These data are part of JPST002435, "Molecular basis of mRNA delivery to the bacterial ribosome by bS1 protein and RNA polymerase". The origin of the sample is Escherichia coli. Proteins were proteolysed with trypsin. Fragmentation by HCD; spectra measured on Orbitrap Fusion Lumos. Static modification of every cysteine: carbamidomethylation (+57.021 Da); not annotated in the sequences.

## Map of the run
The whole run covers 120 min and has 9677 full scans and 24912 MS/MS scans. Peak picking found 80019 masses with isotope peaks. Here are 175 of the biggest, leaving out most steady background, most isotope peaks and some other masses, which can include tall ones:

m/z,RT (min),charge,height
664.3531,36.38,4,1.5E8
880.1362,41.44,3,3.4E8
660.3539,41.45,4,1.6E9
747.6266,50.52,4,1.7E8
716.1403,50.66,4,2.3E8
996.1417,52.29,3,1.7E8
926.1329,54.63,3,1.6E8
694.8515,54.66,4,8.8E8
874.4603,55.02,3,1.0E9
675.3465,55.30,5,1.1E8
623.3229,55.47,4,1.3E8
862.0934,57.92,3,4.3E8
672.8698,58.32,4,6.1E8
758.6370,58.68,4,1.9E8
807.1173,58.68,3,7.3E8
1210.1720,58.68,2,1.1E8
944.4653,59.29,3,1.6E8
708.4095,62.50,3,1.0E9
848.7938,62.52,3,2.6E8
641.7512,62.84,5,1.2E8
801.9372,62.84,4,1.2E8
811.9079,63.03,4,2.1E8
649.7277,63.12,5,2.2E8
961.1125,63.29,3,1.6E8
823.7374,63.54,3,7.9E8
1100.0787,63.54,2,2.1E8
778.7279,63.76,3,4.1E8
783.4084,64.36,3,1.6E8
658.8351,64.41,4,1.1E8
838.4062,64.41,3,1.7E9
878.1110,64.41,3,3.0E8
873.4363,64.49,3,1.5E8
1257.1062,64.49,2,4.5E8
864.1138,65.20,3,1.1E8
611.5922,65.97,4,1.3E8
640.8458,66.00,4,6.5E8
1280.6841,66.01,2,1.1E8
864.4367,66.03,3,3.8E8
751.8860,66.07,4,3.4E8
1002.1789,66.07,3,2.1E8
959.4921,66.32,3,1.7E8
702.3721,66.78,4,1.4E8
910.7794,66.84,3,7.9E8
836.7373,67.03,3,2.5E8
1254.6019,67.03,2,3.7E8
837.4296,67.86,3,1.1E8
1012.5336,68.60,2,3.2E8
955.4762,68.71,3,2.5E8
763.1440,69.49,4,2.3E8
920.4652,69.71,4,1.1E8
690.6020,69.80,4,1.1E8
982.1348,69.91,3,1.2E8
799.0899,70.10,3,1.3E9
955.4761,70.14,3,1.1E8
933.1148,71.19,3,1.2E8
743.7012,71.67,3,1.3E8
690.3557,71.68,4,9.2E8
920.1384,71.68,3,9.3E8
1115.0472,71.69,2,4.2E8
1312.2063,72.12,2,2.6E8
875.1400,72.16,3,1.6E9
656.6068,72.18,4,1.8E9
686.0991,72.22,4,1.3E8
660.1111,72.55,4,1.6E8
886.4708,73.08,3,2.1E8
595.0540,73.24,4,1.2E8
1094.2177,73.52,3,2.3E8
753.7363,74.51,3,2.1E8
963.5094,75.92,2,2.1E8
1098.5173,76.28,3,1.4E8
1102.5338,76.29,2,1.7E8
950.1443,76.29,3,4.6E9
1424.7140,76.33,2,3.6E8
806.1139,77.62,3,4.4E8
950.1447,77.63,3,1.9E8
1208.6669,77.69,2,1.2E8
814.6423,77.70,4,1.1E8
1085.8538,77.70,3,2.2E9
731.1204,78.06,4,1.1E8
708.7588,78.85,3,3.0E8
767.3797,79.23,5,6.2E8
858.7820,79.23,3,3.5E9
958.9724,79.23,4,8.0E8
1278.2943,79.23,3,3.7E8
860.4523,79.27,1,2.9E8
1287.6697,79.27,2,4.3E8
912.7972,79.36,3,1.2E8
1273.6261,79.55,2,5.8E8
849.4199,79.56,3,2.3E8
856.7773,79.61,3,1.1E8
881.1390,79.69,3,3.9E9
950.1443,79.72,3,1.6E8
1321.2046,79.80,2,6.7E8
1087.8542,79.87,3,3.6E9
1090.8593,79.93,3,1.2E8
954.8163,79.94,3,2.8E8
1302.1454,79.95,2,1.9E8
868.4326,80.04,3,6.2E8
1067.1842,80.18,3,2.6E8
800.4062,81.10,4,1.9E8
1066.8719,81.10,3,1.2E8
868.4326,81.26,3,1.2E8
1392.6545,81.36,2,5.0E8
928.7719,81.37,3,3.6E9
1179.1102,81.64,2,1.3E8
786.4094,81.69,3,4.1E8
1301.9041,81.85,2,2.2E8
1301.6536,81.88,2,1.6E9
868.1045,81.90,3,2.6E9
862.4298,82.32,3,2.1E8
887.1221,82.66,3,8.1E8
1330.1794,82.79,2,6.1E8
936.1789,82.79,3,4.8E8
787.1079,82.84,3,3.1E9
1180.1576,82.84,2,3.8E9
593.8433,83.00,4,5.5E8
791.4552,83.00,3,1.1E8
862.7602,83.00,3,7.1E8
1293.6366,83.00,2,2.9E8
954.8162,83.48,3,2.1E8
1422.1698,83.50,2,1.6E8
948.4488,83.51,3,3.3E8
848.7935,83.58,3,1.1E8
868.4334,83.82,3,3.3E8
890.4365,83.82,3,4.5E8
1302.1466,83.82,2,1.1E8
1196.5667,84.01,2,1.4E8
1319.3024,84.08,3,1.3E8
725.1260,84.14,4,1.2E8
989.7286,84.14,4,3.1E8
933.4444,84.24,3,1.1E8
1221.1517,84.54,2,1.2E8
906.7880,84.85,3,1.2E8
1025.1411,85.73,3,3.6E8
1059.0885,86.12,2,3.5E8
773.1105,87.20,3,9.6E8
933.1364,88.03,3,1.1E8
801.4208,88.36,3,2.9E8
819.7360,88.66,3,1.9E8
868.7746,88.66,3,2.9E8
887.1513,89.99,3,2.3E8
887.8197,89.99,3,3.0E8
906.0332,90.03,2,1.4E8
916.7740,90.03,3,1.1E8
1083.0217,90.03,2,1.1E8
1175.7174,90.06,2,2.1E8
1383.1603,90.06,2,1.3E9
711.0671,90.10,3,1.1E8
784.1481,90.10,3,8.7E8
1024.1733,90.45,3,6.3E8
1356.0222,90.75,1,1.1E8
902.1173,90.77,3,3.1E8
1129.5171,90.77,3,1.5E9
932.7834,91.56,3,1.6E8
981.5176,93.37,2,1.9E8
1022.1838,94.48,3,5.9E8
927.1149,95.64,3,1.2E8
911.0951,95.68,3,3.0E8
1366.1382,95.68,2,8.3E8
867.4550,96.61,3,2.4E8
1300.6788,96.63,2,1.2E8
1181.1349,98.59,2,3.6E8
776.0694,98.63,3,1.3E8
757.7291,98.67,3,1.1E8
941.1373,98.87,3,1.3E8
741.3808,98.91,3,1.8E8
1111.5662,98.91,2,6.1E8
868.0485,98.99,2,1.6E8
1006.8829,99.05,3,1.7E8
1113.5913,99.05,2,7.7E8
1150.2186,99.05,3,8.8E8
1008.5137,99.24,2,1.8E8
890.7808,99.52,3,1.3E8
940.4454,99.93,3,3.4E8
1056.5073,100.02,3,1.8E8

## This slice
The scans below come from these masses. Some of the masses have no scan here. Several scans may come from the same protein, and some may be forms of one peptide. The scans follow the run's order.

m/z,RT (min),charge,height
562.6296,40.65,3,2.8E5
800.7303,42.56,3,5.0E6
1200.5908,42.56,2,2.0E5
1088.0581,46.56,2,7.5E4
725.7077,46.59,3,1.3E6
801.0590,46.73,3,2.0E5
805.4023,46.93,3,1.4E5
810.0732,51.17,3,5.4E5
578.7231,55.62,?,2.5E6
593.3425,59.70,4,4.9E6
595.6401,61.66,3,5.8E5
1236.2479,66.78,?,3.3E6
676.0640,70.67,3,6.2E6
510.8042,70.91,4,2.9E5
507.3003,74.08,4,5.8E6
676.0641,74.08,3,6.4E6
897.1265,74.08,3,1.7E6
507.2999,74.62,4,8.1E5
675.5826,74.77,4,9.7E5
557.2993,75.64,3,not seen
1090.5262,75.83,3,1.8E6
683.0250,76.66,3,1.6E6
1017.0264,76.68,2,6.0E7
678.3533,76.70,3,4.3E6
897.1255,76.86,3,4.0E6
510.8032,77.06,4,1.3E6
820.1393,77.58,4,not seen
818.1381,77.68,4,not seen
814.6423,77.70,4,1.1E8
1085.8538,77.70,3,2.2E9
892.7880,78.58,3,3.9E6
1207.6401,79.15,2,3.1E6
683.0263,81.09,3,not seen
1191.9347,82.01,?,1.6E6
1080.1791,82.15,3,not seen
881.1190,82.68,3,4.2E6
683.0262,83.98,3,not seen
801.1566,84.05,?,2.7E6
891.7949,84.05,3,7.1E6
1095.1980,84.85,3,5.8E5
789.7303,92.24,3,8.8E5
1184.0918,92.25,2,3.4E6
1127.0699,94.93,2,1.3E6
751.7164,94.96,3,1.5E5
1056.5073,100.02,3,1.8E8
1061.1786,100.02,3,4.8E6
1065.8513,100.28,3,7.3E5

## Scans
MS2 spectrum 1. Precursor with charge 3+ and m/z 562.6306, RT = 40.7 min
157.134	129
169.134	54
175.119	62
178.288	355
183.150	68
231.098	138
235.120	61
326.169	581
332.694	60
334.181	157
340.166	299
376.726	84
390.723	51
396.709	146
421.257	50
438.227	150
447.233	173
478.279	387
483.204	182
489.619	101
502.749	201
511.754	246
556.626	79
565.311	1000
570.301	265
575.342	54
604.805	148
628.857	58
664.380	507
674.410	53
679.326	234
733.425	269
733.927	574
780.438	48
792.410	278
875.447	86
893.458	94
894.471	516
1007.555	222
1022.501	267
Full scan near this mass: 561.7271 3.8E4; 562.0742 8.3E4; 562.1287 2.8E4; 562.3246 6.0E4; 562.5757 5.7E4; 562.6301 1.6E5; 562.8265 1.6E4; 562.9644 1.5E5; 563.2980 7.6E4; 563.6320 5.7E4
Fragment matches: 175.119 = y1, 421.257 = y3, 478.279 = y4, 565.311 = y5, 664.380 = y6, 332.694 = y6++, 894.471 = y8, 1007.555 = y9, 235.120 = b2, 483.204 = b4, 679.326 = b6, 340.166 = b6++, 792.410 = b7, 396.709 = b7++, 893.458 = b8, 447.233 = b8++, 1022.501 = b9, 511.754 = b9++, 604.805 = b11++, 875.447 = b8-H2O, 438.227 = b8-H2O++, 502.749 = b9-H2O++, 556.626 = p-H2O+++, 231.098 = internal TE
Assignment: PHTM(+15.99)PVITEVSGFVR (confident, 98%)
From: DNA-directed RNA polymerase subunit beta' (rpoC, P0A8T8)

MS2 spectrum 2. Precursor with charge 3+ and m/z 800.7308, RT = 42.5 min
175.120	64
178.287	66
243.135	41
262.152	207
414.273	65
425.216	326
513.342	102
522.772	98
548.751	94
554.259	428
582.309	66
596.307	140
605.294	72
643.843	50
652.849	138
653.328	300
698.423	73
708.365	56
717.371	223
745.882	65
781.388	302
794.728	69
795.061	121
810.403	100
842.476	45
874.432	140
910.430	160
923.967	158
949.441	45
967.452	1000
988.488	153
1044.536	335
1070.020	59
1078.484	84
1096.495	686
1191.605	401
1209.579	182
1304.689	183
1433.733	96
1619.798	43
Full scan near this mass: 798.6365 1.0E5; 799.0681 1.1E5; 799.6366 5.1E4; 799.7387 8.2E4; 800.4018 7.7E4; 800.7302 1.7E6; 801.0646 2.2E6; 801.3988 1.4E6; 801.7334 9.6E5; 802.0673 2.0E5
Fragment matches: 175.120 = y1, 262.152 = y2, 425.216 = y3, 554.259 = y4, 653.328 = y5, 781.388 = y6, 910.430 = y7, 967.452 = y8, 1096.495 = y9, 548.751 = y9++, 1209.579 = y10, 605.294 = y10++, 414.273 = b4, 513.342 = b5, 698.423 = b7, 842.476 = b9, 1044.536 = b11, 522.772 = b11++, 1191.605 = b12, 596.307 = b12++, 1304.689 = b13, 652.849 = b13++, 1433.733 = b14, 717.371 = b14++, 745.882 = b15++, 1619.798 = b16, 810.403 = b16++, 874.432 = b17++, 923.967 = b18++, 988.488 = b19++, 1070.020 = b20++, 949.441 = y8-H2O, 1078.484 = y9-H2O, 643.843 = b13-H2O++, 708.365 = b14-H2O++, 794.728 = p-H2O+++, 795.061 = p-NH3+++, 243.135 = internal LE
Assignment: KATIVNAGSSDFLEGEQVEYSR (confident, 99%)
From: DNA-directed RNA polymerase subunit beta' (rpoC, P0A8T8)

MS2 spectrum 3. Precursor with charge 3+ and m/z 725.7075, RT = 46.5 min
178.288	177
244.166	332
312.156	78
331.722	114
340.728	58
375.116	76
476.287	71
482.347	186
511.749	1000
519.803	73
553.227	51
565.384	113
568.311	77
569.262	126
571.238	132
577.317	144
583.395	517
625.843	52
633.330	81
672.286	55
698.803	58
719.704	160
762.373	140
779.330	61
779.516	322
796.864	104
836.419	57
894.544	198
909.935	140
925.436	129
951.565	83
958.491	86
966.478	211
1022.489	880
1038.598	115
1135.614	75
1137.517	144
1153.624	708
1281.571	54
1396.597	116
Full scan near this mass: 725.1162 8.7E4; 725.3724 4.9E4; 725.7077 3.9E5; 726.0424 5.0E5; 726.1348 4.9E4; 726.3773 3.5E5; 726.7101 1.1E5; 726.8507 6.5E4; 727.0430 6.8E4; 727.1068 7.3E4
Fragment matches: 244.166 = y2, 633.330 = y5, 762.373 = y6, 925.436 = y7, 1022.489 = y8, 511.749 = y8++, 1137.517 = y9, 569.262 = y9++, 1281.571 = y11, 1396.597 = y12, 698.803 = y12++, 796.864 = y14++, 482.347 = b4, 583.395 = b5, 340.728 = b6++, 779.516 = b7, 894.544 = b8, 951.565 = b9, 476.287 = b9++, 1038.598 = b10, 519.803 = b10++, 1153.624 = b11, 577.317 = b11++, 625.843 = b12++, 836.419 = b15++, 909.935 = b16++, 966.478 = b17++, 958.491 = y8-CH4SO, 565.384 = b5-H2O, 331.722 = b6-H2O++, 1135.614 = b11-H2O, 568.311 = b11-H2O++, 719.704 = p-H2O+++, 312.156 = internal PVD, 375.116 = internal DGSD, 571.238 = internal PVDGSD, 779.330 = internal PYEEM(+15.99)I
Assignment: RLVITPVDGSDPYEEM(+15.99)IPK (confident, 99%)
From: DNA-directed RNA polymerase subunit beta' (rpoC, P0A8T8)

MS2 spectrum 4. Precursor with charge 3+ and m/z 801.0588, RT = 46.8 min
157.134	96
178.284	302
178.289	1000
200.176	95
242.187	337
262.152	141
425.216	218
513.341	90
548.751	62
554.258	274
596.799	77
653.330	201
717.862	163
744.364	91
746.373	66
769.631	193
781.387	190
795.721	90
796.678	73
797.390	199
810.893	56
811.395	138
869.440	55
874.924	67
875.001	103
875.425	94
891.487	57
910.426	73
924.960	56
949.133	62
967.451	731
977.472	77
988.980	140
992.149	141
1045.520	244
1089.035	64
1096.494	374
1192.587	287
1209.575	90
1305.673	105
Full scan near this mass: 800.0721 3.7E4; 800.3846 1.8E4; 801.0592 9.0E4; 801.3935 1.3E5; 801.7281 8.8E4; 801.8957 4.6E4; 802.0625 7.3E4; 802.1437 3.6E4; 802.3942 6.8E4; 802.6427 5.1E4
Compared with scan 2, this peptide measures about 0.98 Da heavier. Shared peaks include that scan's y4, y5, y6, y7, y8, y9, y9++ and y10. Moved by the same mass, divided by the ion's charge: scan 2's b11 to 1045.520, b12 to 1192.587, b12++ to 596.799, b13 to 1305.673, b14++ to 717.862.
Fragment matches: 262.152 = y2, 425.216 = y3, 554.258 = y4, 653.330 = y5, 781.387 = y6, 910.426 = y7, 967.451 = y8, 1096.494 = y9, 548.751 = y9++, 1209.575 = y10, 513.341 = b5, 1045.520 = b11, 1192.587 = b12, 596.799 = b12++, 1305.673 = b13, 717.862 = b14++, 746.373 = b15++, 810.893 = b16++, 874.924 = b17++, 988.980 = b19++, 875.425 = b17++ iso1
Assignment: KATIVN(+0.98)AGSSDFLEGEQVEYSR (probable, 90%)
From: DNA-directed RNA polymerase subunit beta' (rpoC, P0A8T8)

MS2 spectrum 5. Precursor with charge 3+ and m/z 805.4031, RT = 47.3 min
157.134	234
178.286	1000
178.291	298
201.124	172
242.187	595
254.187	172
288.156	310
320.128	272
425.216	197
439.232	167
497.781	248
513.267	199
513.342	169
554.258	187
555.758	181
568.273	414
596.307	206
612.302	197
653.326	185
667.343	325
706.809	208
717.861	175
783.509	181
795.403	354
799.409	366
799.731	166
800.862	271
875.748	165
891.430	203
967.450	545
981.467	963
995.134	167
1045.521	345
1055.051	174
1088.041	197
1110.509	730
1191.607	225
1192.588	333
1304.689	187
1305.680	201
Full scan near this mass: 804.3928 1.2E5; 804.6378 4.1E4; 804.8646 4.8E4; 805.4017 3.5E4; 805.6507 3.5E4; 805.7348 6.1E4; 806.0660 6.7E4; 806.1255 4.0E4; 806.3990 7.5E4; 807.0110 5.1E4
Fragment matches: 425.216 = y3, 568.273 = y4, 667.343 = y5, 795.403 = y6, 981.467 = y8, 1110.509 = y9, 555.758 = y9++, 612.302 = y10++, 513.342 = b5, 1191.607 = b12, 596.307 = b12++, 1304.689 = b13, 799.731 = p-NH3+++
Assignment: KATIVNAGSSDFLEGEQVE(+14.02)YSR (unlikely, 35%); else something unlisted (likely, 65%)
From: DNA-directed RNA polymerase subunit beta' (rpoC, P0A8T8), if the peptide is right

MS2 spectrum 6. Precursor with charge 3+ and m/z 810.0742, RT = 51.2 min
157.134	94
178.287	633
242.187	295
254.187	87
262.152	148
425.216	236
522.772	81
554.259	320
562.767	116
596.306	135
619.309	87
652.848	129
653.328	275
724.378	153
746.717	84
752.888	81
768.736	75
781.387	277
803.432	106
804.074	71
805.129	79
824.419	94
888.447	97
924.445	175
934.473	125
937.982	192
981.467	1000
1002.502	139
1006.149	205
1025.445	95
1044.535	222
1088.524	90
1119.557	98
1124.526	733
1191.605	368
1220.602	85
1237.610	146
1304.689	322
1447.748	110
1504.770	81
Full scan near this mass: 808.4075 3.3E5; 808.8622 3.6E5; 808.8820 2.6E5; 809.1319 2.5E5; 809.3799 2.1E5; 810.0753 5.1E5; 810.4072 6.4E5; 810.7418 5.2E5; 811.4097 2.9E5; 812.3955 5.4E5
Fragment matches: 262.152 = y2, 425.216 = y3, 554.259 = y4, 653.328 = y5, 781.387 = y6, 924.445 = y7, 981.467 = y8, 1124.526 = y9, 562.767 = y9++, 1237.610 = y10, 619.309 = y10++, 1044.535 = b11, 522.772 = b11++, 1191.605 = b12, 596.306 = b12++, 1304.689 = b13, 652.848 = b13++, 1447.748 = b14, 724.378 = b14++, 1504.770 = b15, 752.888 = b15++, 824.419 = b16++, 888.447 = b17++, 937.982 = b18++, 1002.502 = b19++, 804.074 = p-H2O+++
Assignment: KATIVNAGSSDFLE(+14.02)GE(+14.02)QVEYSR (possible, 40%); else something unlisted (possible, 60%)
From: DNA-directed RNA polymerase subunit beta' (rpoC, P0A8T8), if the peptide is right

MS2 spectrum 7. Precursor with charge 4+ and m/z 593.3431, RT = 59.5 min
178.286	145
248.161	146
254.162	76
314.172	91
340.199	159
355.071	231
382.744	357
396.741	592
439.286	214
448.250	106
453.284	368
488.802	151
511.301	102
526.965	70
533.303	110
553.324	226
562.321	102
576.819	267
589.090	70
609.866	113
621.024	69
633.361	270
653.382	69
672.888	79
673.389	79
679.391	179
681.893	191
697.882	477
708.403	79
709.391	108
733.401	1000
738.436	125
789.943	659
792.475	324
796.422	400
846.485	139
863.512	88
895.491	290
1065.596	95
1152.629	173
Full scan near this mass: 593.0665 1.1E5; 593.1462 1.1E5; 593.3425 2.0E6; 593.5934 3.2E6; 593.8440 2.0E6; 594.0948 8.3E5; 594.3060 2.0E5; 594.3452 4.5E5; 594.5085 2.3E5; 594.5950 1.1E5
Fragment matches: 248.161 = y2, 562.321 = y5, 709.391 = y6, 796.422 = y7, 895.491 = y8, 448.250 = y8++, 1065.596 = y10, 533.303 = y10++, 1152.629 = y11, 576.819 = y11++, 633.361 = y12++, 697.882 = y13++, 733.401 = y14++, 789.943 = y15++, 526.965 = y15+++, 846.485 = y16++, 254.162 = b2, 511.301 = b4, 679.391 = b6, 340.199 = b6++, 792.475 = b7, 396.741 = b7++, 453.284 = b8++, 488.802 = b9++, 553.324 = b10++, 609.866 = b11++, 653.382 = b12++, 681.893 = b13++, 738.436 = b14++, 708.403 = b20+++, 672.888 = b13-H2O++, 589.090 = p-NH3++++, 314.172 = internal LAE, 673.389 = b13-H2O++ iso1
Assignment: RPKEPAILAEISGIVSFGKETK (confident, 99%)
From: DNA-directed RNA polymerase subunit beta' (rpoC, P0A8T8)

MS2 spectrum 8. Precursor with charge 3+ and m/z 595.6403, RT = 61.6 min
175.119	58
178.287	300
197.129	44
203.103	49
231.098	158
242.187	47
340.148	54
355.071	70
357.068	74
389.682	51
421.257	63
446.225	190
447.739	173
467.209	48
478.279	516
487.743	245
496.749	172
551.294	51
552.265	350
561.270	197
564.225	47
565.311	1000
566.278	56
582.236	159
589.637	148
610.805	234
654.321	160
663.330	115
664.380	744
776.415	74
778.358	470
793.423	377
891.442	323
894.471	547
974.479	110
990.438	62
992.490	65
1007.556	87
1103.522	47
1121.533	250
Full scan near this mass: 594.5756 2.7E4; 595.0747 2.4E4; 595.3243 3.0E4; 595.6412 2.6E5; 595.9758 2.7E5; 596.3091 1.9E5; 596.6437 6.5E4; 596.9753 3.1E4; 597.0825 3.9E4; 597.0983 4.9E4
Against scan 1, the neutral mass is about 99.03 Da heavier. Shared peaks include that scan's y1, y3, y4, y5, y6, y8 and y9. Moved by the same mass, divided by the ion's charge: scan 1's b4 to 582.236 (b5 here), b6 to 778.358 (b7 here), b6++ to 389.682 (b7++ here), b7 to 891.442 (b8 here), b7++ to 446.225 (b8++ here).
Fragment matches: 175.119 = y1, 421.257 = y3, 478.279 = y4, 565.311 = y5, 664.380 = y6, 793.423 = y7, 894.471 = y8, 447.739 = y8++, 1007.556 = y9, 582.236 = b5, 340.148 = b6++, 778.358 = b7, 389.682 = b7++, 891.442 = b8, 446.225 = b8++, 992.490 = b9, 496.749 = b9++, 1121.533 = b10, 561.270 = b10++, 610.805 = b11++, 654.321 = b12++, 564.225 = b5-H2O, 974.479 = b9-H2O, 487.743 = b9-H2O++, 1103.522 = b10-H2O, 552.265 = b10-H2O++, 589.637 = p-H2O+++, 197.129 = internal PV, 203.103 = internal TE-CO, 231.098 = internal TE, 467.209 = internal PHTM, 663.330 = internal PHTMPV
Assignment: DPHTMPVITEVSGFVR (confident, 99%)
From: DNA-directed RNA polymerase subunit beta' (rpoC, P0A8T8)

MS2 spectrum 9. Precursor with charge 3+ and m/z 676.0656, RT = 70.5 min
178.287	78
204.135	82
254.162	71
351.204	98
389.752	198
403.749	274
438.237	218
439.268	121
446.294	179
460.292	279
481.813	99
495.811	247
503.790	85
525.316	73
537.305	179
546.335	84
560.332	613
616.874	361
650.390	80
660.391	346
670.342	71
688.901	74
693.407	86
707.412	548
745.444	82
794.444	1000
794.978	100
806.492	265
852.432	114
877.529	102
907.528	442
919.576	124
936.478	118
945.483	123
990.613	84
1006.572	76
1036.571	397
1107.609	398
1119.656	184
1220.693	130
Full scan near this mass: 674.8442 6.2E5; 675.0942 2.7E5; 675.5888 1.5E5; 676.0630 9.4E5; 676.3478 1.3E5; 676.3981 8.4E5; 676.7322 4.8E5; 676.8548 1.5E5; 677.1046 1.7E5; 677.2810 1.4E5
Fragment matches: 204.135 = y2, 351.204 = y3, 438.237 = y4, 537.305 = y5, 650.390 = y6, 707.412 = y7, 794.444 = y8, 907.528 = y9, 1036.571 = y10, 1107.609 = y11, 1220.693 = y12, 254.162 = b2, 525.316 = b4, 693.407 = b6, 806.492 = b7, 403.749 = b7++, 919.576 = b8, 460.292 = b8++, 990.613 = b9, 495.811 = b9++, 1119.656 = b10, 560.332 = b10++, 616.874 = b11++, 660.391 = b12++, 688.901 = b13++, 745.444 = b14++, 794.978 = b15++
Assignment: RPKE(+14.02)PAILAEISGIVSFGK (likely, 70%); else R(+14.02)PKEPAILAEISGIVSFGK (unlikely, 10%); else RPK(+14.02)EPAILAEISGIVSFGK (unlikely, 10%)
The site of the modification is ambiguous.
From: DNA-directed RNA polymerase subunit beta' (rpoC, P0A8T8)

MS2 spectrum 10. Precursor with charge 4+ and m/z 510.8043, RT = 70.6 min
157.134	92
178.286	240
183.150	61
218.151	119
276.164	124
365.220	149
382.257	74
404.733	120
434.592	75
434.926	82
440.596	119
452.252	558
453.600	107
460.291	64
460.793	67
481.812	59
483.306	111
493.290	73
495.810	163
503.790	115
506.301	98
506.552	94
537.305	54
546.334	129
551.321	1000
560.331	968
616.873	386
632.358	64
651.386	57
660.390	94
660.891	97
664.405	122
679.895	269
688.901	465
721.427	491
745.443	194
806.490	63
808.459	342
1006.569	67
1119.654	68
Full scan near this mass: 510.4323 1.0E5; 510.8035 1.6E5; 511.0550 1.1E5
Fragment matches: no ion series assigned
Assignment: no peptide assigned

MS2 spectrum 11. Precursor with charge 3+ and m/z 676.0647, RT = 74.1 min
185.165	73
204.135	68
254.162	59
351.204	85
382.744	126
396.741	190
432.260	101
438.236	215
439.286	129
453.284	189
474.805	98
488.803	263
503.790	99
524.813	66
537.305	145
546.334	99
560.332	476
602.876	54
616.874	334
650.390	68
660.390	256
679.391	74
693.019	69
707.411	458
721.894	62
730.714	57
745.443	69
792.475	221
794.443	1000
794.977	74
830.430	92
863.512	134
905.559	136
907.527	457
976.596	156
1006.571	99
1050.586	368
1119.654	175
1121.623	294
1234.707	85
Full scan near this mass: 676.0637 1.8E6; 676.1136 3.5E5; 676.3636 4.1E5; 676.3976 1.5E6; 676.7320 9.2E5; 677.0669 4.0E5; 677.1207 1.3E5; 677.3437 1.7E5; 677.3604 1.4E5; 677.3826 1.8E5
Relative to scan 7, this peptide measures about 344.17 Da lighter. Recurring here: that scan's b2, b6, b7, b7++, b8++ and b9++.
Fragment matches: 204.135 = y2, 351.204 = y3, 438.236 = y4, 537.305 = y5, 650.390 = y6, 707.411 = y7, 794.443 = y8, 907.527 = y9, 1050.586 = y10, 1121.623 = y11, 1234.707 = y12, 254.162 = b2, 679.391 = b6, 792.475 = b7, 396.741 = b7++, 905.559 = b8, 453.284 = b8++, 976.596 = b9, 488.803 = b9++, 1119.654 = b10, 560.332 = b10++, 616.874 = b11++, 660.390 = b12++, 745.443 = b14++, 794.977 = b15++
Assignment: RPKEPAILAE(+14.02)ISGIVSFGK (probable, 90%)
From: DNA-directed RNA polymerase subunit beta' (rpoC, P0A8T8)

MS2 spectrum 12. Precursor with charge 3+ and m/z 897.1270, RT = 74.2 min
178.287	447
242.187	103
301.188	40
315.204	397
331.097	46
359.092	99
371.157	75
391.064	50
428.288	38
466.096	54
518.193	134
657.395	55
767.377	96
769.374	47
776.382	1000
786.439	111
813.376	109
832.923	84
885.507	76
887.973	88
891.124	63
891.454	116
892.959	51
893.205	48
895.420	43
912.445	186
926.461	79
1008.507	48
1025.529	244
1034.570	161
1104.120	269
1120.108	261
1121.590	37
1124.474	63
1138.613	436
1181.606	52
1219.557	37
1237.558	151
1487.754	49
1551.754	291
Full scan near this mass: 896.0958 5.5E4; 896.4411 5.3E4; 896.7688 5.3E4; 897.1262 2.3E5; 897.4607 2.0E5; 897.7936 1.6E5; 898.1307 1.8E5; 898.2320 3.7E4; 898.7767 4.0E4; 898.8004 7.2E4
Fragment matches: no ion series assigned
Assignment: no peptide assigned

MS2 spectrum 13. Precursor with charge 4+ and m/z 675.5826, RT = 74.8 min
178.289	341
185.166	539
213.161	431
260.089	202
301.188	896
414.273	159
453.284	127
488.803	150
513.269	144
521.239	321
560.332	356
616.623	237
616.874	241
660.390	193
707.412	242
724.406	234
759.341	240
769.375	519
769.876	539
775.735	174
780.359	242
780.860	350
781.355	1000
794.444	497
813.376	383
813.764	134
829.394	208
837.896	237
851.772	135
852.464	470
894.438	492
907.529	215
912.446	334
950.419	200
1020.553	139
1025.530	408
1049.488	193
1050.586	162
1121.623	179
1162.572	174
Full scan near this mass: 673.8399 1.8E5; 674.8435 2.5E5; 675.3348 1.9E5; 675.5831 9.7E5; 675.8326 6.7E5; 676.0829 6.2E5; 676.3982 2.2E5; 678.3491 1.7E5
Fragment matches: 301.188 = y3, 414.273 = y4, 724.406 = y6, 852.464 = y7, 1020.553 = y9, 781.355 = y14++, 837.896 = y15++, 894.438 = y16++, 213.161 = b2, 813.376 = b8, 912.446 = b9, 1025.530 = b10, 185.166 = a2
Assignment: IVDAQGNDVLIPGTDM(+15.99)PAQYFLPGK, carrying an aluminium ion in place of three protons (+23.958 Da) at an undetermined site (unlikely, 30%); else IVDAQGNDVLIP(+15.99)GTDMPAQYFLPGK plus an aluminium ion in place of three protons (+23.958 Da), site not determined (unlikely, 10%); else something unlisted (possible, 60%)
The site of the modification is ambiguous.
From: DNA-directed RNA polymerase subunit beta' (rpoC, P0A8T8), if the peptide is right

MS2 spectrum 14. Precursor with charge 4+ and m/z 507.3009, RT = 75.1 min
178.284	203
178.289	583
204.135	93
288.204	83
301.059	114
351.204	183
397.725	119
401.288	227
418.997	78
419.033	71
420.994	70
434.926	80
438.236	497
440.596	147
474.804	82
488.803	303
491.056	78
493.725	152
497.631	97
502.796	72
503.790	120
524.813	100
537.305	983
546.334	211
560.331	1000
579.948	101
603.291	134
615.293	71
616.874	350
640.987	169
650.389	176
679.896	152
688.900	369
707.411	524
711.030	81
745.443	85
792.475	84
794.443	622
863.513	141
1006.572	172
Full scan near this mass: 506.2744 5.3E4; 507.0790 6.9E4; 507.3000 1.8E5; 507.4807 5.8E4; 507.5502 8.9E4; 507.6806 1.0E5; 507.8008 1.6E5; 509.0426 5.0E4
The same neutral mass as scan 11, at another charge. The peaks in common include that scan's b14++, y2, y3, y4, y5, y6, y7 and y8.
Fragment matches: 204.135 = y2, 351.204 = y3, 438.236 = y4, 537.305 = y5, 650.389 = y6, 707.411 = y7, 794.443 = y8, 397.725 = y8++, 792.475 = b7, 488.803 = b9++, 560.331 = b10++, 616.874 = b11++, 440.596 = b12+++, 688.900 = b13++, 745.443 = b14++, 679.896 = b13-H2O++, 502.796 = p-H2O++++
Assignment: RPKEPAILAE(+14.02)ISGIVSFGK (probable, 90%)
From: DNA-directed RNA polymerase subunit beta' (rpoC, P0A8T8)

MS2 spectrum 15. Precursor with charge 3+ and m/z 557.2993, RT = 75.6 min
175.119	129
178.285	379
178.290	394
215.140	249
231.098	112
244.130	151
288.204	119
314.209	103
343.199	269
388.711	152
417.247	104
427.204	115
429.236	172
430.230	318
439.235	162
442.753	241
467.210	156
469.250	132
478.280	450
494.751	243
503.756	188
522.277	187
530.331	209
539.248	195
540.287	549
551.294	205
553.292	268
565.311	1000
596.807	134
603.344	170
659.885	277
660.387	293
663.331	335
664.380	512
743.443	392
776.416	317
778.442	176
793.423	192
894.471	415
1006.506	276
Relative to scan 1, the neutral mass is about 15.99 Da lighter. Recurring here: that scan's y1, y4, y5, y6 and y8. Moved by the same mass, divided by the ion's charge: that scan's b4 to 467.210, b6 to 663.331, b7 to 776.416, b7++ to 388.711, b8++ to 439.235.
Fragment matches: 175.119 = y1, 478.280 = y4, 565.311 = y5, 664.380 = y6, 793.423 = y7, 894.471 = y8, 467.210 = b4, 663.331 = b6, 776.416 = b7, 388.711 = b7++, 439.235 = b8++, 1006.506 = b9, 503.756 = b9++, 553.292 = b10++, 596.807 = b11++, 430.230 = b8-H2O++, 494.751 = b9-H2O++, 551.294 = p-H2O+++, 215.140 = internal IT, 231.098 = internal TE, 244.130 = internal VSG, 314.209 = internal VIT
Assignment: PHTMPVITEVSGFVR (confident, 99%)
From: DNA-directed RNA polymerase subunit beta' (rpoC, P0A8T8)

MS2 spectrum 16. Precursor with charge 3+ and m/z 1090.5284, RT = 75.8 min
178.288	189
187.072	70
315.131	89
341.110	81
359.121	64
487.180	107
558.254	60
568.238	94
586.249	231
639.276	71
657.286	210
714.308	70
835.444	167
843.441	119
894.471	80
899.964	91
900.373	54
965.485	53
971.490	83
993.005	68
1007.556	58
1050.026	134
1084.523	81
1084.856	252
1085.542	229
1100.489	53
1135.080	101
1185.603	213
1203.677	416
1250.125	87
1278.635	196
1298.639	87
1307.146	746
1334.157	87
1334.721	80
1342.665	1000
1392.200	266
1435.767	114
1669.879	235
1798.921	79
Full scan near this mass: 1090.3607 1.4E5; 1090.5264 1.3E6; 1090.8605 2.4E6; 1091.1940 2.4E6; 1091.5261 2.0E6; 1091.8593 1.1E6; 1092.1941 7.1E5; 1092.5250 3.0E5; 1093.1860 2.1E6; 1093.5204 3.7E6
Fragment matches: no ion series assigned
Assignment: none found

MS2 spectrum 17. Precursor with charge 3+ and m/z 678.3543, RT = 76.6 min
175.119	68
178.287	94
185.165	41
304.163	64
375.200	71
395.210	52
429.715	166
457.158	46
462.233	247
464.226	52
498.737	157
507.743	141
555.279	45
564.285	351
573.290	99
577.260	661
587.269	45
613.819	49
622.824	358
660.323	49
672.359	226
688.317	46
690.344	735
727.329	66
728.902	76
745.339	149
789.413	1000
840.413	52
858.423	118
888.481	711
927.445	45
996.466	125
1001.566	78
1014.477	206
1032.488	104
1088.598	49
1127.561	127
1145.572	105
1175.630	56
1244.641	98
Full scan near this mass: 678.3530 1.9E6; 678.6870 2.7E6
Fragment matches: 175.119 = y1, 304.163 = y2, 375.200 = y3, 462.233 = y4, 577.260 = y5, 690.344 = y6, 789.413 = y7, 395.210 = y7++, 888.481 = y8, 1001.566 = y9, 1088.598 = y10, 1175.630 = y11, 587.269 = b5, 688.317 = b6, 745.339 = b7, 858.423 = b8, 1032.488 = b10, 1145.572 = b11, 1244.641 = b12, 457.158 = b4-NH3, 727.329 = b7-H2O, 840.413 = b8-H2O, 927.445 = b9-H2O, 1014.477 = b10-H2O, 1127.561 = b11-H2O, 660.323 = a6
Assignment: QTDELTGLSSLVVLDSAER (confident, 99%)
From: DNA-directed RNA polymerase subunit beta' (rpoC, P0A8T8)

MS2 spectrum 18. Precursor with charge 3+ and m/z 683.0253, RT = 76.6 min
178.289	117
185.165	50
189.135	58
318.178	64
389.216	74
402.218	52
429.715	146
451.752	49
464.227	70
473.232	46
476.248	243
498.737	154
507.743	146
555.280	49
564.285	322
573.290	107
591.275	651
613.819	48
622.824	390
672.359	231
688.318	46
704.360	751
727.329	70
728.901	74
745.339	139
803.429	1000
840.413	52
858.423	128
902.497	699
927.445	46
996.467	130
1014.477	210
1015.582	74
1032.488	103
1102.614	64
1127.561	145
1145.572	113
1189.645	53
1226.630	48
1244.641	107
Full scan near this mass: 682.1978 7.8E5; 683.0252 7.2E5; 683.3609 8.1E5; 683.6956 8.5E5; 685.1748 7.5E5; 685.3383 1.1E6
Fragment matches: 318.178 = y2, 389.216 = y3, 476.248 = y4, 591.275 = y5, 704.360 = y6, 803.429 = y7, 402.218 = y7++, 902.497 = y8, 451.752 = y8++, 1015.582 = y9, 1102.614 = y10, 1189.645 = y11, 688.318 = b6, 745.339 = b7, 858.423 = b8, 1032.488 = b10, 1145.572 = b11, 1244.641 = b12, 727.329 = b7-H2O, 840.413 = b8-H2O, 927.445 = b9-H2O, 1014.477 = b10-H2O, 1127.561 = b11-H2O, 1226.630 = b12-H2O
Assignment: QTDELTGLSSLVVLDSAE(+14.02)R (possible, 45%); else QTDELTGLSSLVVLDSAER(+14.02) (possible, 45%)
The site of the modification is ambiguous.
From: DNA-directed RNA polymerase subunit beta' (rpoC, P0A8T8)

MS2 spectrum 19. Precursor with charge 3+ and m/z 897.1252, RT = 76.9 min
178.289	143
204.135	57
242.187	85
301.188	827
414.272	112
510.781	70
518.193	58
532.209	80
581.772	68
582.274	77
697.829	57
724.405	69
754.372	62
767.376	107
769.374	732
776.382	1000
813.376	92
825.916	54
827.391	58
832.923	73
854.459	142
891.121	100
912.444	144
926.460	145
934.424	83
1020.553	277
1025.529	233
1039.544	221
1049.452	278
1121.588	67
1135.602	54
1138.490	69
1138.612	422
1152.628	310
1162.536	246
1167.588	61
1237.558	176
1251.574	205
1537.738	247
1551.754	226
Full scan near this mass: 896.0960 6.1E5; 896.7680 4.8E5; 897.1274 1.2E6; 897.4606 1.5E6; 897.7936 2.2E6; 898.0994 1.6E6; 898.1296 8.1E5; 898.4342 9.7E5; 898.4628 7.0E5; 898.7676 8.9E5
Fragment matches: no ion series assigned
Assignment: no peptide assigned

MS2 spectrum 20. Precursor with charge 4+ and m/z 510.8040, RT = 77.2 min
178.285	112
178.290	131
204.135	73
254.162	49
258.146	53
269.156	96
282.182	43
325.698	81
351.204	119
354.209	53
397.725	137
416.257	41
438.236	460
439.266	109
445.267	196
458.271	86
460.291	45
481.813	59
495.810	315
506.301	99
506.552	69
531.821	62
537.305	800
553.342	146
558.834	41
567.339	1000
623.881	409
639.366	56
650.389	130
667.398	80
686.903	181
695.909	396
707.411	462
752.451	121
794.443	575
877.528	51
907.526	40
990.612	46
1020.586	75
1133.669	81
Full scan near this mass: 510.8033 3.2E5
Relative to scan 14, this peptide measures about 14.01 Da heavier. Shared peaks include that scan's y2, y3, y4, y5, y6, y7, y8 and y8++. Moved by the same mass, divided by the ion's charge: scan 14's b9++ to 495.810, b10++ to 567.339, b11++ to 623.881, b12+++ to 445.267, b13++ to 695.909.
Fragment matches: 204.135 = y2, 351.204 = y3, 438.236 = y4, 537.305 = y5, 269.156 = y5++, 650.389 = y6, 325.698 = y6++, 707.411 = y7, 354.209 = y7++, 794.443 = y8, 397.725 = y8++, 907.526 = y9, 254.162 = b2, 460.291 = b8++, 990.612 = b9, 495.810 = b9++, 1133.669 = b10, 567.339 = b10++, 623.881 = b11++, 416.257 = b11+++, 667.398 = b12++, 445.267 = b12+++, 695.909 = b13++, 752.451 = b14++, 686.903 = b13-H2O++, 506.301 = p-H2O++++, 506.552 = p-NH3++++, 258.146 = internal ISG, 282.182 = internal PAI
Assignment: RPKE(+14.02)PAILAE(+14.02)ISGIVSFGK (likely, 65%); else R(+14.02)PKEPAILAE(+14.02)ISGIVSFGK (unlikely, 10%); else RPK(+14.02)EPAILAE(+14.02)ISGIVSFGK (unlikely, 10%); else something unlisted (unlikely, 15%)
The site of the modification is ambiguous.
From: DNA-directed RNA polymerase subunit beta' (rpoC, P0A8T8)

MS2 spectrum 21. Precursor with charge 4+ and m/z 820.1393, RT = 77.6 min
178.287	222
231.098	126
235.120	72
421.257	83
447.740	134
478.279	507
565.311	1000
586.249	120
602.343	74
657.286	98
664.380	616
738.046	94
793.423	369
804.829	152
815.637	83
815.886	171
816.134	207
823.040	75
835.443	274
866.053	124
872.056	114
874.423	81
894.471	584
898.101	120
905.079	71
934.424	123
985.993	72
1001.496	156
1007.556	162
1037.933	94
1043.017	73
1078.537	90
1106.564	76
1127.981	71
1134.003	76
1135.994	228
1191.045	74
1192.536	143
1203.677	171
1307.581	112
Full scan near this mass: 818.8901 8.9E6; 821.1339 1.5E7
Fragment matches: 421.257 = y3, 478.279 = y4, 565.311 = y5, 664.380 = y6, 793.423 = y7, 894.471 = y8, 447.740 = y8++, 1007.556 = y9, 1203.677 = y11, 602.343 = y11++, 835.443 = y15++, 985.993 = y17++, 1043.017 = y18++, 1078.537 = y19++, 874.423 = y24+++, 898.101 = y25+++, 586.249 = b6, 657.286 = b7, 1037.933 = b20++, 1135.994 = b22++, 1192.536 = b23++, 1307.581 = b25++, 815.637 = p-H2O++++, 815.886 = p-NH3++++, 231.098 = internal TE, 235.120 = internal PH, 816.134 = p-NH3++++ iso1
Assignment: GDGEQVAGGETVANWDPHTMPVITEVSGFVR and a sodium ion in place of a proton (+21.982 Da), position not fixed by the fragments (possible, 40%); else something unlisted (possible, 60%)
From: DNA-directed RNA polymerase subunit beta' (rpoC, P0A8T8), if the peptide is right

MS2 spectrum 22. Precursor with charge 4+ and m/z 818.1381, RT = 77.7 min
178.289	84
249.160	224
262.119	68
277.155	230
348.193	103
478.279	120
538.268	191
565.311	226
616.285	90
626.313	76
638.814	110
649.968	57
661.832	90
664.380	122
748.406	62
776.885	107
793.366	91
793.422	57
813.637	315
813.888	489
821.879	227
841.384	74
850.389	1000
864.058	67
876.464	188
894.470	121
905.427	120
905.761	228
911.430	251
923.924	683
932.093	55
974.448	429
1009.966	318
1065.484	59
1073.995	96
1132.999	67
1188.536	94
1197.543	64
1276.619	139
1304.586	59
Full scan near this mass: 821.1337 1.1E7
Fragment matches: no ion series assigned
Assignment: no peptide assigned

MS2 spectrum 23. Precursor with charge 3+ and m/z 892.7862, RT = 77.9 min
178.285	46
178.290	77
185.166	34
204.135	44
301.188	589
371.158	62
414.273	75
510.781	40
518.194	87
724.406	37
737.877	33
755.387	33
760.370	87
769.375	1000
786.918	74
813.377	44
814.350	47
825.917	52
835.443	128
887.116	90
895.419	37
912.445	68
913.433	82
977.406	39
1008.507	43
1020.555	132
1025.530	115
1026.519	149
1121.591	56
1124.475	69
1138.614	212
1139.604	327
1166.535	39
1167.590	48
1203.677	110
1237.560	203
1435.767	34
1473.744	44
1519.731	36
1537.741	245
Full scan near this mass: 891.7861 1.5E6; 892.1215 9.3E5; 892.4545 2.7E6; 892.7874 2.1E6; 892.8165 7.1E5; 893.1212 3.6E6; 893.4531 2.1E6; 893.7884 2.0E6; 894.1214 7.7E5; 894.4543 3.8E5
Fragment matches: 204.135 = y2, 301.188 = y3, 414.273 = y4, 724.406 = y6, 1020.555 = y9, 510.781 = y9++, 1167.590 = y10, 1537.741 = y14, 769.375 = y14++, 825.917 = y15++, 813.377 = b8, 912.445 = b9, 1025.530 = b10, 1138.614 = b11, 835.443 = y7-NH3, 1473.744 = y14-CH4SO, 1519.731 = y14-H2O, 760.370 = y14-H2O++, 895.419 = b9-NH3, 1008.507 = b10-NH3, 1121.591 = b11-NH3, 185.166 = a2, 371.158 = internal PGTD, 518.194 = internal PGTDM(+15.99)
Assignment: IVDAQGNDVLIPGTDM(+15.99)PAQYFLPGK with an M+1 precursor (likely, 75%); else IVDAQGN(+0.98)DVLIPGTDM(+15.99)PAQYFLPGK (unlikely, 10%); else something unlisted (unlikely, 15%)
A deamidated peptide is hard to tell from a heavier isotope of the unmodified one.
From: DNA-directed RNA polymerase subunit beta' (rpoC, P0A8T8)

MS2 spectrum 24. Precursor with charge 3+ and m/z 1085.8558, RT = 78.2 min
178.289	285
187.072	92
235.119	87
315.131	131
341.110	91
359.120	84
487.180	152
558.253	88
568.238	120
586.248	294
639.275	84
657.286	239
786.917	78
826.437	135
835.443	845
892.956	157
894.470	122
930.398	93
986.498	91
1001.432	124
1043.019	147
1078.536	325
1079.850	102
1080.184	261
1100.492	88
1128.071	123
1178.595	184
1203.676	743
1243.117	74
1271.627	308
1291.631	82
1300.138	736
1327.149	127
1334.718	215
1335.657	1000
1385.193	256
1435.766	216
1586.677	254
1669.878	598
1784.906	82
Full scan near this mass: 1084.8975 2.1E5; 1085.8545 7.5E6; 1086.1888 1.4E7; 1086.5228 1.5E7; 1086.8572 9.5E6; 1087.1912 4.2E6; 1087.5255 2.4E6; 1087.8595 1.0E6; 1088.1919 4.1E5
Fragment matches: 894.470 = y8, 1203.676 = y11, 1334.718 = y12, 1435.766 = y13, 786.917 = y14++, 1669.878 = y15, 835.443 = y15++, 1784.906 = y16, 892.956 = y16++, 1043.019 = y18++, 1078.536 = y19++, 1128.071 = y20++, 1178.595 = y21++, 1243.117 = y22++, 1271.627 = y23++, 1300.138 = y24++, 1335.657 = y25++, 1385.193 = y26++, 359.120 = b4, 487.180 = b5, 586.248 = b6, 657.286 = b7, 1100.492 = b12, 1586.677 = b16, 826.437 = y15-H2O++, 1291.631 = y24-NH3++, 1327.149 = y25-NH3++, 341.110 = b4-H2O, 568.238 = b6-H2O, 639.275 = b7-H2O, 558.253 = a6, 1079.850 = p-H2O+++, 1080.184 = p-NH3+++, 187.072 = internal GE, 235.119 = internal PH, 315.131 = internal GEQ
Assignment: GDGEQVAGGETVANWDPHTMPVITEVSGFVR (confident, 99%)
From: DNA-directed RNA polymerase subunit beta' (rpoC, P0A8T8)

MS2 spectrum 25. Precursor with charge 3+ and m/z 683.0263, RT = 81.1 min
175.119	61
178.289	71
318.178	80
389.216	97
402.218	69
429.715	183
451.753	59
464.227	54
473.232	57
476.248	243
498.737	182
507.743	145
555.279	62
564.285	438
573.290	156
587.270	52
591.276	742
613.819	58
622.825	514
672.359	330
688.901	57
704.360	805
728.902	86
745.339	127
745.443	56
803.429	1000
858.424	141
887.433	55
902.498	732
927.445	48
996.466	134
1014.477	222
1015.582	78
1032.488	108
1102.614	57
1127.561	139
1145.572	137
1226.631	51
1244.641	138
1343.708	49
Compared with scan 17, this peptide measures about 14.02 Da heavier. Shared peaks include that scan's b5, b7, b8, b10, b11, b12 and y1. Shifted by that mass: scan 17's y2 to 318.178, y3 to 389.216, y4 to 476.248, y5 to 591.276, y6 to 704.360.
Fragment matches: 175.119 = y1, 318.178 = y2, 389.216 = y3, 476.248 = y4, 591.276 = y5, 704.360 = y6, 803.429 = y7, 402.218 = y7++, 902.498 = y8, 451.753 = y8++, 1015.582 = y9, 1102.614 = y10, 587.270 = b5, 745.339 = b7, 858.424 = b8, 1032.488 = b10, 1145.572 = b11, 1244.641 = b12, 1343.708 = b13, 927.445 = b9-H2O, 1014.477 = b10-H2O, 1127.561 = b11-H2O, 1226.631 = b12-H2O
Assignment: QTDELTGLSSLVVLDSAE(+14.02)R (probable, 90%)
From: DNA-directed RNA polymerase subunit beta' (rpoC, P0A8T8)

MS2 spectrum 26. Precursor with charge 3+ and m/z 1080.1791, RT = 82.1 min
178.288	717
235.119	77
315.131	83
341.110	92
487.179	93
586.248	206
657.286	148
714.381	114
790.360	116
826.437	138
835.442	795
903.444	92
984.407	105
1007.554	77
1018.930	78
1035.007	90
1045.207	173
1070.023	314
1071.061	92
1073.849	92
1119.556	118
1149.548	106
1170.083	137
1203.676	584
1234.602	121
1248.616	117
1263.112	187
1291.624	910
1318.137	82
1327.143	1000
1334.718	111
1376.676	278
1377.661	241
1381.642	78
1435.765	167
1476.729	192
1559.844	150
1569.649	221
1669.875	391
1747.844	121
Fragment matches: 1007.554 = y9, 1203.676 = y11, 1334.718 = y12, 1435.765 = y13, 1669.875 = y15, 835.442 = y15++, 1070.023 = y19++, 1119.556 = y20++, 1170.083 = y21++, 1234.602 = y22++, 1263.112 = y23++, 1291.624 = y24++, 1327.143 = y25++, 1376.676 = y26++, 487.179 = b5, 586.248 = b6, 657.286 = b7, 1569.649 = b16, 826.437 = y15-H2O++, 1318.137 = y25-H2O++, 341.110 = b4-H2O, 235.119 = internal PH, 315.131 = internal GEQ
Assignment: GDGEQVAGGETVAN(-17.03)WDPHTMPVITEVSGFVR (unlikely, 35%); else something unlisted (likely, 65%)
From: DNA-directed RNA polymerase subunit beta' (rpoC, P0A8T8), if the peptide is right

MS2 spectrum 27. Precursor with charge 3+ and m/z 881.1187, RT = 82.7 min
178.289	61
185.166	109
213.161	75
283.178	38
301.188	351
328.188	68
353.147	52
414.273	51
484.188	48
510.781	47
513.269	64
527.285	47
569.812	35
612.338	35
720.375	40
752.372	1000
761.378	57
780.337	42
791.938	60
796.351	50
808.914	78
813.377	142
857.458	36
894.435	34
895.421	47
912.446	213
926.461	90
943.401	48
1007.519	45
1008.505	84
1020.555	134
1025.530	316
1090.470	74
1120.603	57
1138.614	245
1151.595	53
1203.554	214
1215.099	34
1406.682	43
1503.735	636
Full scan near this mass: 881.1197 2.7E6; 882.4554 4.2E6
Fragment matches: 301.188 = y3, 414.273 = y4, 1020.555 = y9, 510.781 = y9++, 1151.595 = y10, 1406.682 = y13, 1503.735 = y14, 752.372 = y14++, 808.914 = y15++, 1215.099 = y23++, 213.161 = b2, 328.188 = b3, 527.285 = b5, 813.377 = b8, 912.446 = b9, 1025.530 = b10, 1138.614 = b11, 283.178 = y3-H2O, 796.351 = b8-NH3, 894.435 = b9-H2O, 895.421 = b9-NH3, 1007.519 = b10-H2O, 1008.505 = b10-NH3, 1120.603 = b11-H2O, 185.166 = a2, 353.147 = internal PGTD(-18.01), 484.188 = internal PGTD(-18.01)M, 720.375 = internal PAQYFL
Assignment: IVDAQGNDVLIPGTD(-18.01)MPAQYFLPGK (possible, 50%); else IVDAQGNDVLIPGT(-18.01)DMPAQYFLPGK (possible, 40%)
The site of the modification is ambiguous.
From: DNA-directed RNA polymerase subunit beta' (rpoC, P0A8T8)

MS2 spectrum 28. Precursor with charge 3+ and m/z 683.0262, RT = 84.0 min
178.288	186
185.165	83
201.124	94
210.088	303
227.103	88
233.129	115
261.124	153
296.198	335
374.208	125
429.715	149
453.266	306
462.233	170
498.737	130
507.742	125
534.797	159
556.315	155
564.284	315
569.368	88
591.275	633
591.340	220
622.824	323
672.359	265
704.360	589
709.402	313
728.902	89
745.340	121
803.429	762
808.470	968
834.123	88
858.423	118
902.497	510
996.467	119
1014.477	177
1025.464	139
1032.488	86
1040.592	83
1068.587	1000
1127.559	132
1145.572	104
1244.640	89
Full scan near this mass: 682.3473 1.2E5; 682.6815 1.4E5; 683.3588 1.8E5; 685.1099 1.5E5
Fragment matches: no ion series assigned
Assignment: unidentified

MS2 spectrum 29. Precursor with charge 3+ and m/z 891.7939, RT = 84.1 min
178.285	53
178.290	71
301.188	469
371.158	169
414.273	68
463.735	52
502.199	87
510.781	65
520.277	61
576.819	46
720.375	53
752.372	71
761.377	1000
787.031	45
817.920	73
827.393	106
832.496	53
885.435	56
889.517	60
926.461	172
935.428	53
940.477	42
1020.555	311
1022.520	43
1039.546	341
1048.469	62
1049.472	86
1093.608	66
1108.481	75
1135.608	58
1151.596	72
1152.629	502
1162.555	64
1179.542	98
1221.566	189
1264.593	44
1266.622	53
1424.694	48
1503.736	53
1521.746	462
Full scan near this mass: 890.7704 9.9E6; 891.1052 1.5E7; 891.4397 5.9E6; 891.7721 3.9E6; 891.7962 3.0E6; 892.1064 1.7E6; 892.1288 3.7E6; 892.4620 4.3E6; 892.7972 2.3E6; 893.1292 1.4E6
Fragment matches: no ion series assigned
Assignment: none found

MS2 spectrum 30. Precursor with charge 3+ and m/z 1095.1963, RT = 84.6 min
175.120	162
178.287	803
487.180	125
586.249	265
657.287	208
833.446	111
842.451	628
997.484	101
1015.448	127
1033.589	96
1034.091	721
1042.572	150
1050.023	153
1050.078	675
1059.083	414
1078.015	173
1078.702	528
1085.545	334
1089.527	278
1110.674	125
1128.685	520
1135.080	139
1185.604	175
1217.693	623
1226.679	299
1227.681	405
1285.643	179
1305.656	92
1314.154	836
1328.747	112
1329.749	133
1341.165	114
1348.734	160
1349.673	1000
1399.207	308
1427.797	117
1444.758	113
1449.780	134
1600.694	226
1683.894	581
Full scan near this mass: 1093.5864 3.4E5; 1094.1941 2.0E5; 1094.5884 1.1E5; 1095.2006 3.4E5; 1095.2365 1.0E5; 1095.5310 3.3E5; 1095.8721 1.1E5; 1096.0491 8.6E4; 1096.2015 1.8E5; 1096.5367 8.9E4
Fragment matches: 175.120 = y1, 1217.693 = y11, 1348.734 = y12, 1449.780 = y13, 1683.894 = y15, 842.451 = y15++, 1050.023 = y18++, 1085.545 = y19++, 1135.080 = y20++, 1185.604 = y21++, 1285.643 = y23++, 1314.154 = y24++, 1349.673 = y25++, 1399.207 = y26++, 487.180 = b5, 586.249 = b6, 657.287 = b7, 1600.694 = b16, 833.446 = y15-H2O++, 1341.165 = y25-NH3++, 1089.527 = p-NH3+++
Assignment: GDGEQVAGGE(+14.02)TVANWDPHTMPVITE(+14.02)VSGFVR (possible, 40%); else something unlisted (possible, 60%)
From: DNA-directed RNA polymerase subunit beta' (rpoC, P0A8T8), if the peptide is right

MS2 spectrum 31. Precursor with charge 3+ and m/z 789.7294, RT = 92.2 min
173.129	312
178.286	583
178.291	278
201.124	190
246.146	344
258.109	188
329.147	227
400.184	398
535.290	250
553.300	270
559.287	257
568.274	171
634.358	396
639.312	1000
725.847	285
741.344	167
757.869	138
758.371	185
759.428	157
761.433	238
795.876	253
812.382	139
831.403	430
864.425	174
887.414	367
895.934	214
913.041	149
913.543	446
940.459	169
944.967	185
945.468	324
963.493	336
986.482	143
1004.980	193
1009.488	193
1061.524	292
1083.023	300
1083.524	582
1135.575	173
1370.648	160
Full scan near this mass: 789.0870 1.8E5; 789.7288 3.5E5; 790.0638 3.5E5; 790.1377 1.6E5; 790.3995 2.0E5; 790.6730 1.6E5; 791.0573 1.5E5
Fragment matches: 246.146 = y2, 759.428 = y7, 329.147 = b4, 400.184 = b5, 568.274 = b7, 639.312 = b8, 864.425 = b10, 963.493 = b11, 1135.575 = b13, 258.109 = internal AGE
Assignment: AAGEAPAAPQVTAEDASASLAELLN (probable, 90%)
From: DNA-directed RNA polymerase subunit beta' (rpoC, P0A8T8)

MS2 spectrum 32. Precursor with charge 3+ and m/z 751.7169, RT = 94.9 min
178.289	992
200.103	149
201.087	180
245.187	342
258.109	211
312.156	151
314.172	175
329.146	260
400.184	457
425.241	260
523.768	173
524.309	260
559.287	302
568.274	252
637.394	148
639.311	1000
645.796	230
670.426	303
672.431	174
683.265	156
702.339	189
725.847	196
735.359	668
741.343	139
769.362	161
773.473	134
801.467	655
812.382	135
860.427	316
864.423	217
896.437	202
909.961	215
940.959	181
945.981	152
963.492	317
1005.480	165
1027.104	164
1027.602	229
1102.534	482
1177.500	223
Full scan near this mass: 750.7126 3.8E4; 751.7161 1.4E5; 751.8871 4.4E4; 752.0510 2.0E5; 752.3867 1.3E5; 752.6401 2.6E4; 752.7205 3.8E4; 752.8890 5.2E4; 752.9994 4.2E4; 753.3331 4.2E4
Relative to scan 31, this peptide measures about 114.04 Da lighter. Shared peaks include that scan's b4, b5, b7, b8, b10 and b11.
Fragment matches: 245.187 = y2, 200.103 = b3, 329.146 = b4, 400.184 = b5, 568.274 = b7, 639.311 = b8, 864.423 = b10, 963.492 = b11, 258.109 = internal AGE, 314.172 = internal LAE
Assignment: AAGEAPAAPQVTAEDASASLAELL (probable, 90%)
From: DNA-directed RNA polymerase subunit beta' (rpoC, P0A8T8)

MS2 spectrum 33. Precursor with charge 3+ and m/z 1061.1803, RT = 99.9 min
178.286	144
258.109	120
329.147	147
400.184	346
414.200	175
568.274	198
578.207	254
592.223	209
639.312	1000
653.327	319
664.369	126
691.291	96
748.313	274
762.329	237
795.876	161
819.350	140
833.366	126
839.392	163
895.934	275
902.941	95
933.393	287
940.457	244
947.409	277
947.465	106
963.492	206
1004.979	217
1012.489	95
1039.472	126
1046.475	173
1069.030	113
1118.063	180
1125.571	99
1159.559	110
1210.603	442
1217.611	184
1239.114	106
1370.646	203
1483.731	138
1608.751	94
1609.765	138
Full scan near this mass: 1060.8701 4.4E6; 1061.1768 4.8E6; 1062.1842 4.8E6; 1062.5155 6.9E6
Fragment matches: no ion series assigned
Assignment: no reliable match

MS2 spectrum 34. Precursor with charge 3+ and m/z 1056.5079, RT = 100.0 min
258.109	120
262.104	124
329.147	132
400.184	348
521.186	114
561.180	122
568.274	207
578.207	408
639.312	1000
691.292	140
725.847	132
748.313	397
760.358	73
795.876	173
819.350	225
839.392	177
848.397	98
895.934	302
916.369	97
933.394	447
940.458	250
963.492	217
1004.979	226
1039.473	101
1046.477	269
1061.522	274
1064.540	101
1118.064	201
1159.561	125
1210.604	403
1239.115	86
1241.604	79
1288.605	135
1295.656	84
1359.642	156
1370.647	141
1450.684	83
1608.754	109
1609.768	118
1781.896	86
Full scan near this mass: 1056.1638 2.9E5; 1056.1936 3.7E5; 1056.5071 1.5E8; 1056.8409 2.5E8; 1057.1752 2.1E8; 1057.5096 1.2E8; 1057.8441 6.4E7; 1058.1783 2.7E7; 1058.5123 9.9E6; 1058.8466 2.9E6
Against scan 31, this peptide measures about 800.34 Da heavier. Recurring here: scan 31's b4, b5, b7, b8 and b11. Shifted by that mass: scan 31's y2 to 1046.477 (y11 here).
Fragment matches: 262.104 = y2, 521.186 = y5, 578.207 = y6, 691.292 = y7, 748.313 = y8, 819.350 = y9, 933.394 = y10, 1046.477 = y11, 1159.561 = y12, 1288.605 = y13, 1359.642 = y14, 329.147 = b4, 400.184 = b5, 568.274 = b7, 639.312 = b8, 963.492 = b11, 1064.540 = b12, 1450.684 = b16, 1608.754 = b18, 561.180 = y6-NH3, 916.369 = y10-NH3, 258.109 = internal AGE, 1609.768 = b18 iso1
Assignment: AAGEAPAAPQVTAEDASASLAELLNAGLGGSDNE (confident, 99%)
From: DNA-directed RNA polymerase subunit beta' (rpoC, P0A8T8)

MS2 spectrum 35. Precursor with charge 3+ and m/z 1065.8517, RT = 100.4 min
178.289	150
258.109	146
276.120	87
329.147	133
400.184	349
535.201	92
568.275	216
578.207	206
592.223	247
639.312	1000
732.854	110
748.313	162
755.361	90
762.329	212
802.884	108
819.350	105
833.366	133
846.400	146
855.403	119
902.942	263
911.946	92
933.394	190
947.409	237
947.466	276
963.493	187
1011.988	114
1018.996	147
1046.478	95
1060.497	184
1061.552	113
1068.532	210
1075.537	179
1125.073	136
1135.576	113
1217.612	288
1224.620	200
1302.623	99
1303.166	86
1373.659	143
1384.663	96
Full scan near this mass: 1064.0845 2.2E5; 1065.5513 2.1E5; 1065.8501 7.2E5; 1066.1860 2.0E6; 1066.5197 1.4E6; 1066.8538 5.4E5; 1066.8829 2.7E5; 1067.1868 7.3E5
Fragment matches: no ion series assigned
Assignment: no confident match

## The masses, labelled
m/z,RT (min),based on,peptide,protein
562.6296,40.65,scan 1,PHTM(+15.99)PVITEVSGFVR,rpoC
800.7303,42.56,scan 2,KATIVNAGSSDFLEGEQVEYSR,rpoC
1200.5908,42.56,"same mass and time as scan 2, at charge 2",KATIVNAGSSDFLEGEQVEYSR,rpoC
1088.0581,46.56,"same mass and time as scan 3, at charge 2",RLVITPVDGSDPYEEM(+15.99)IPK,rpoC
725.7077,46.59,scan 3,RLVITPVDGSDPYEEM(+15.99)IPK,rpoC
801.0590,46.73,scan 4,KATIVN(+0.98)AGSSDFLEGEQVEYSR,rpoC
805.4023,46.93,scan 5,KATIVNAGSSDFLEGEQVE(+14.02)YSR (only a guess),"rpoC, if the peptide is right"
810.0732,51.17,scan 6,KATIVNAGSSDFLE(+14.02)GE(+14.02)QVEYSR (only a guess),"rpoC, if the peptide is right"
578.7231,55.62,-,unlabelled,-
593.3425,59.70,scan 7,RPKEPAILAEISGIVSFGKETK,rpoC
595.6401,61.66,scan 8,DPHTMPVITEVSGFVR,rpoC
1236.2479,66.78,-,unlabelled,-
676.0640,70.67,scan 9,RPKE(+14.02)PAILAEISGIVSFGK (site uncertain),rpoC
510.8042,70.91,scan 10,unlabelled,-
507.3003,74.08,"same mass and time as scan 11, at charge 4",RPKEPAILAE(+14.02)ISGIVSFGK,rpoC
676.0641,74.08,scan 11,RPKEPAILAE(+14.02)ISGIVSFGK,rpoC
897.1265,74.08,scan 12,unlabelled,-
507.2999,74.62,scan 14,RPKEPAILAE(+14.02)ISGIVSFGK,rpoC
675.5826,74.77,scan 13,"IVDAQGNDVLIPGTDM(+15.99)PAQYFLPGK and an aluminium ion in place of three protons (+23.958 Da), position not fixed by the fragments (only a guess)","rpoC, if the peptide is right"
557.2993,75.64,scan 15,PHTMPVITEVSGFVR,rpoC
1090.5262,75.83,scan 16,unlabelled,-
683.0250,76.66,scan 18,QTDELTGLSSLVVLDSAE(+14.02)R (site uncertain),rpoC
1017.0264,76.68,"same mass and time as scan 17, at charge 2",QTDELTGLSSLVVLDSAER,rpoC
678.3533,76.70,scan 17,QTDELTGLSSLVVLDSAER,rpoC
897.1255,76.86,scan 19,unlabelled,-
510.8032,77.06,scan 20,RPKE(+14.02)PAILAE(+14.02)ISGIVSFGK (site uncertain),rpoC
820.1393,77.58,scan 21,"GDGEQVAGGETVANWDPHTMPVITEVSGFVR, carrying a sodium ion in place of a proton (+21.982 Da) at an undetermined site (only a guess)","rpoC, if the peptide is right"
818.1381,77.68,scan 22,unlabelled,-
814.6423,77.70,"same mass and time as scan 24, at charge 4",GDGEQVAGGETVANWDPHTMPVITEVSGFVR,rpoC
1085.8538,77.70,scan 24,GDGEQVAGGETVANWDPHTMPVITEVSGFVR,rpoC
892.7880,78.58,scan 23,IVDAQGNDVLIPGTDM(+15.99)PAQYFLPGK with an M+1 precursor (uncertain),rpoC
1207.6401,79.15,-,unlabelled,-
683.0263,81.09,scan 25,QTDELTGLSSLVVLDSAE(+14.02)R,rpoC
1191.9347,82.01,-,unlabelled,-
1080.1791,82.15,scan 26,GDGEQVAGGETVAN(-17.03)WDPHTMPVITEVSGFVR (only a guess),"rpoC, if the peptide is right"
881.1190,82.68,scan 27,IVDAQGNDVLIPGTD(-18.01)MPAQYFLPGK (site uncertain),rpoC
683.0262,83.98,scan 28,unlabelled,-
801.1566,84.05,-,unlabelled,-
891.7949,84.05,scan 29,unlabelled,-
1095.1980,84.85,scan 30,GDGEQVAGGE(+14.02)TVANWDPHTMPVITE(+14.02)VSGFVR (only a guess),"rpoC, if the peptide is right"
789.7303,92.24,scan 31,AAGEAPAAPQVTAEDASASLAELLN,rpoC
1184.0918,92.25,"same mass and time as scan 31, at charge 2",AAGEAPAAPQVTAEDASASLAELLN,rpoC
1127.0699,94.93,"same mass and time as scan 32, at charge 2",AAGEAPAAPQVTAEDASASLAELL,rpoC
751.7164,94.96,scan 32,AAGEAPAAPQVTAEDASASLAELL,rpoC
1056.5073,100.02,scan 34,AAGEAPAAPQVTAEDASASLAELLNAGLGGSDNE,rpoC
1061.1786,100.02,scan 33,unlabelled,-
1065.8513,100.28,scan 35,unlabelled,-

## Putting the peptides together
- Scans 1, 2, 3, 4, 7, 8, 9, 11, 14, 15, 17, 18, 20, 23, 24, 25, 27, 31, 32 and 34: 12 peptides of DNA-directed RNA polymerase subunit beta' (rpoC, P0A8T8). These scans cover residues 1006-1036, 1049-1067, 1080-1104, 1149-1170, 1174-1192, 1263-1284 and 1374-1407 of its 1407 residues. Scans 5, 6, 13, 21, 26 and 30 may belong here too.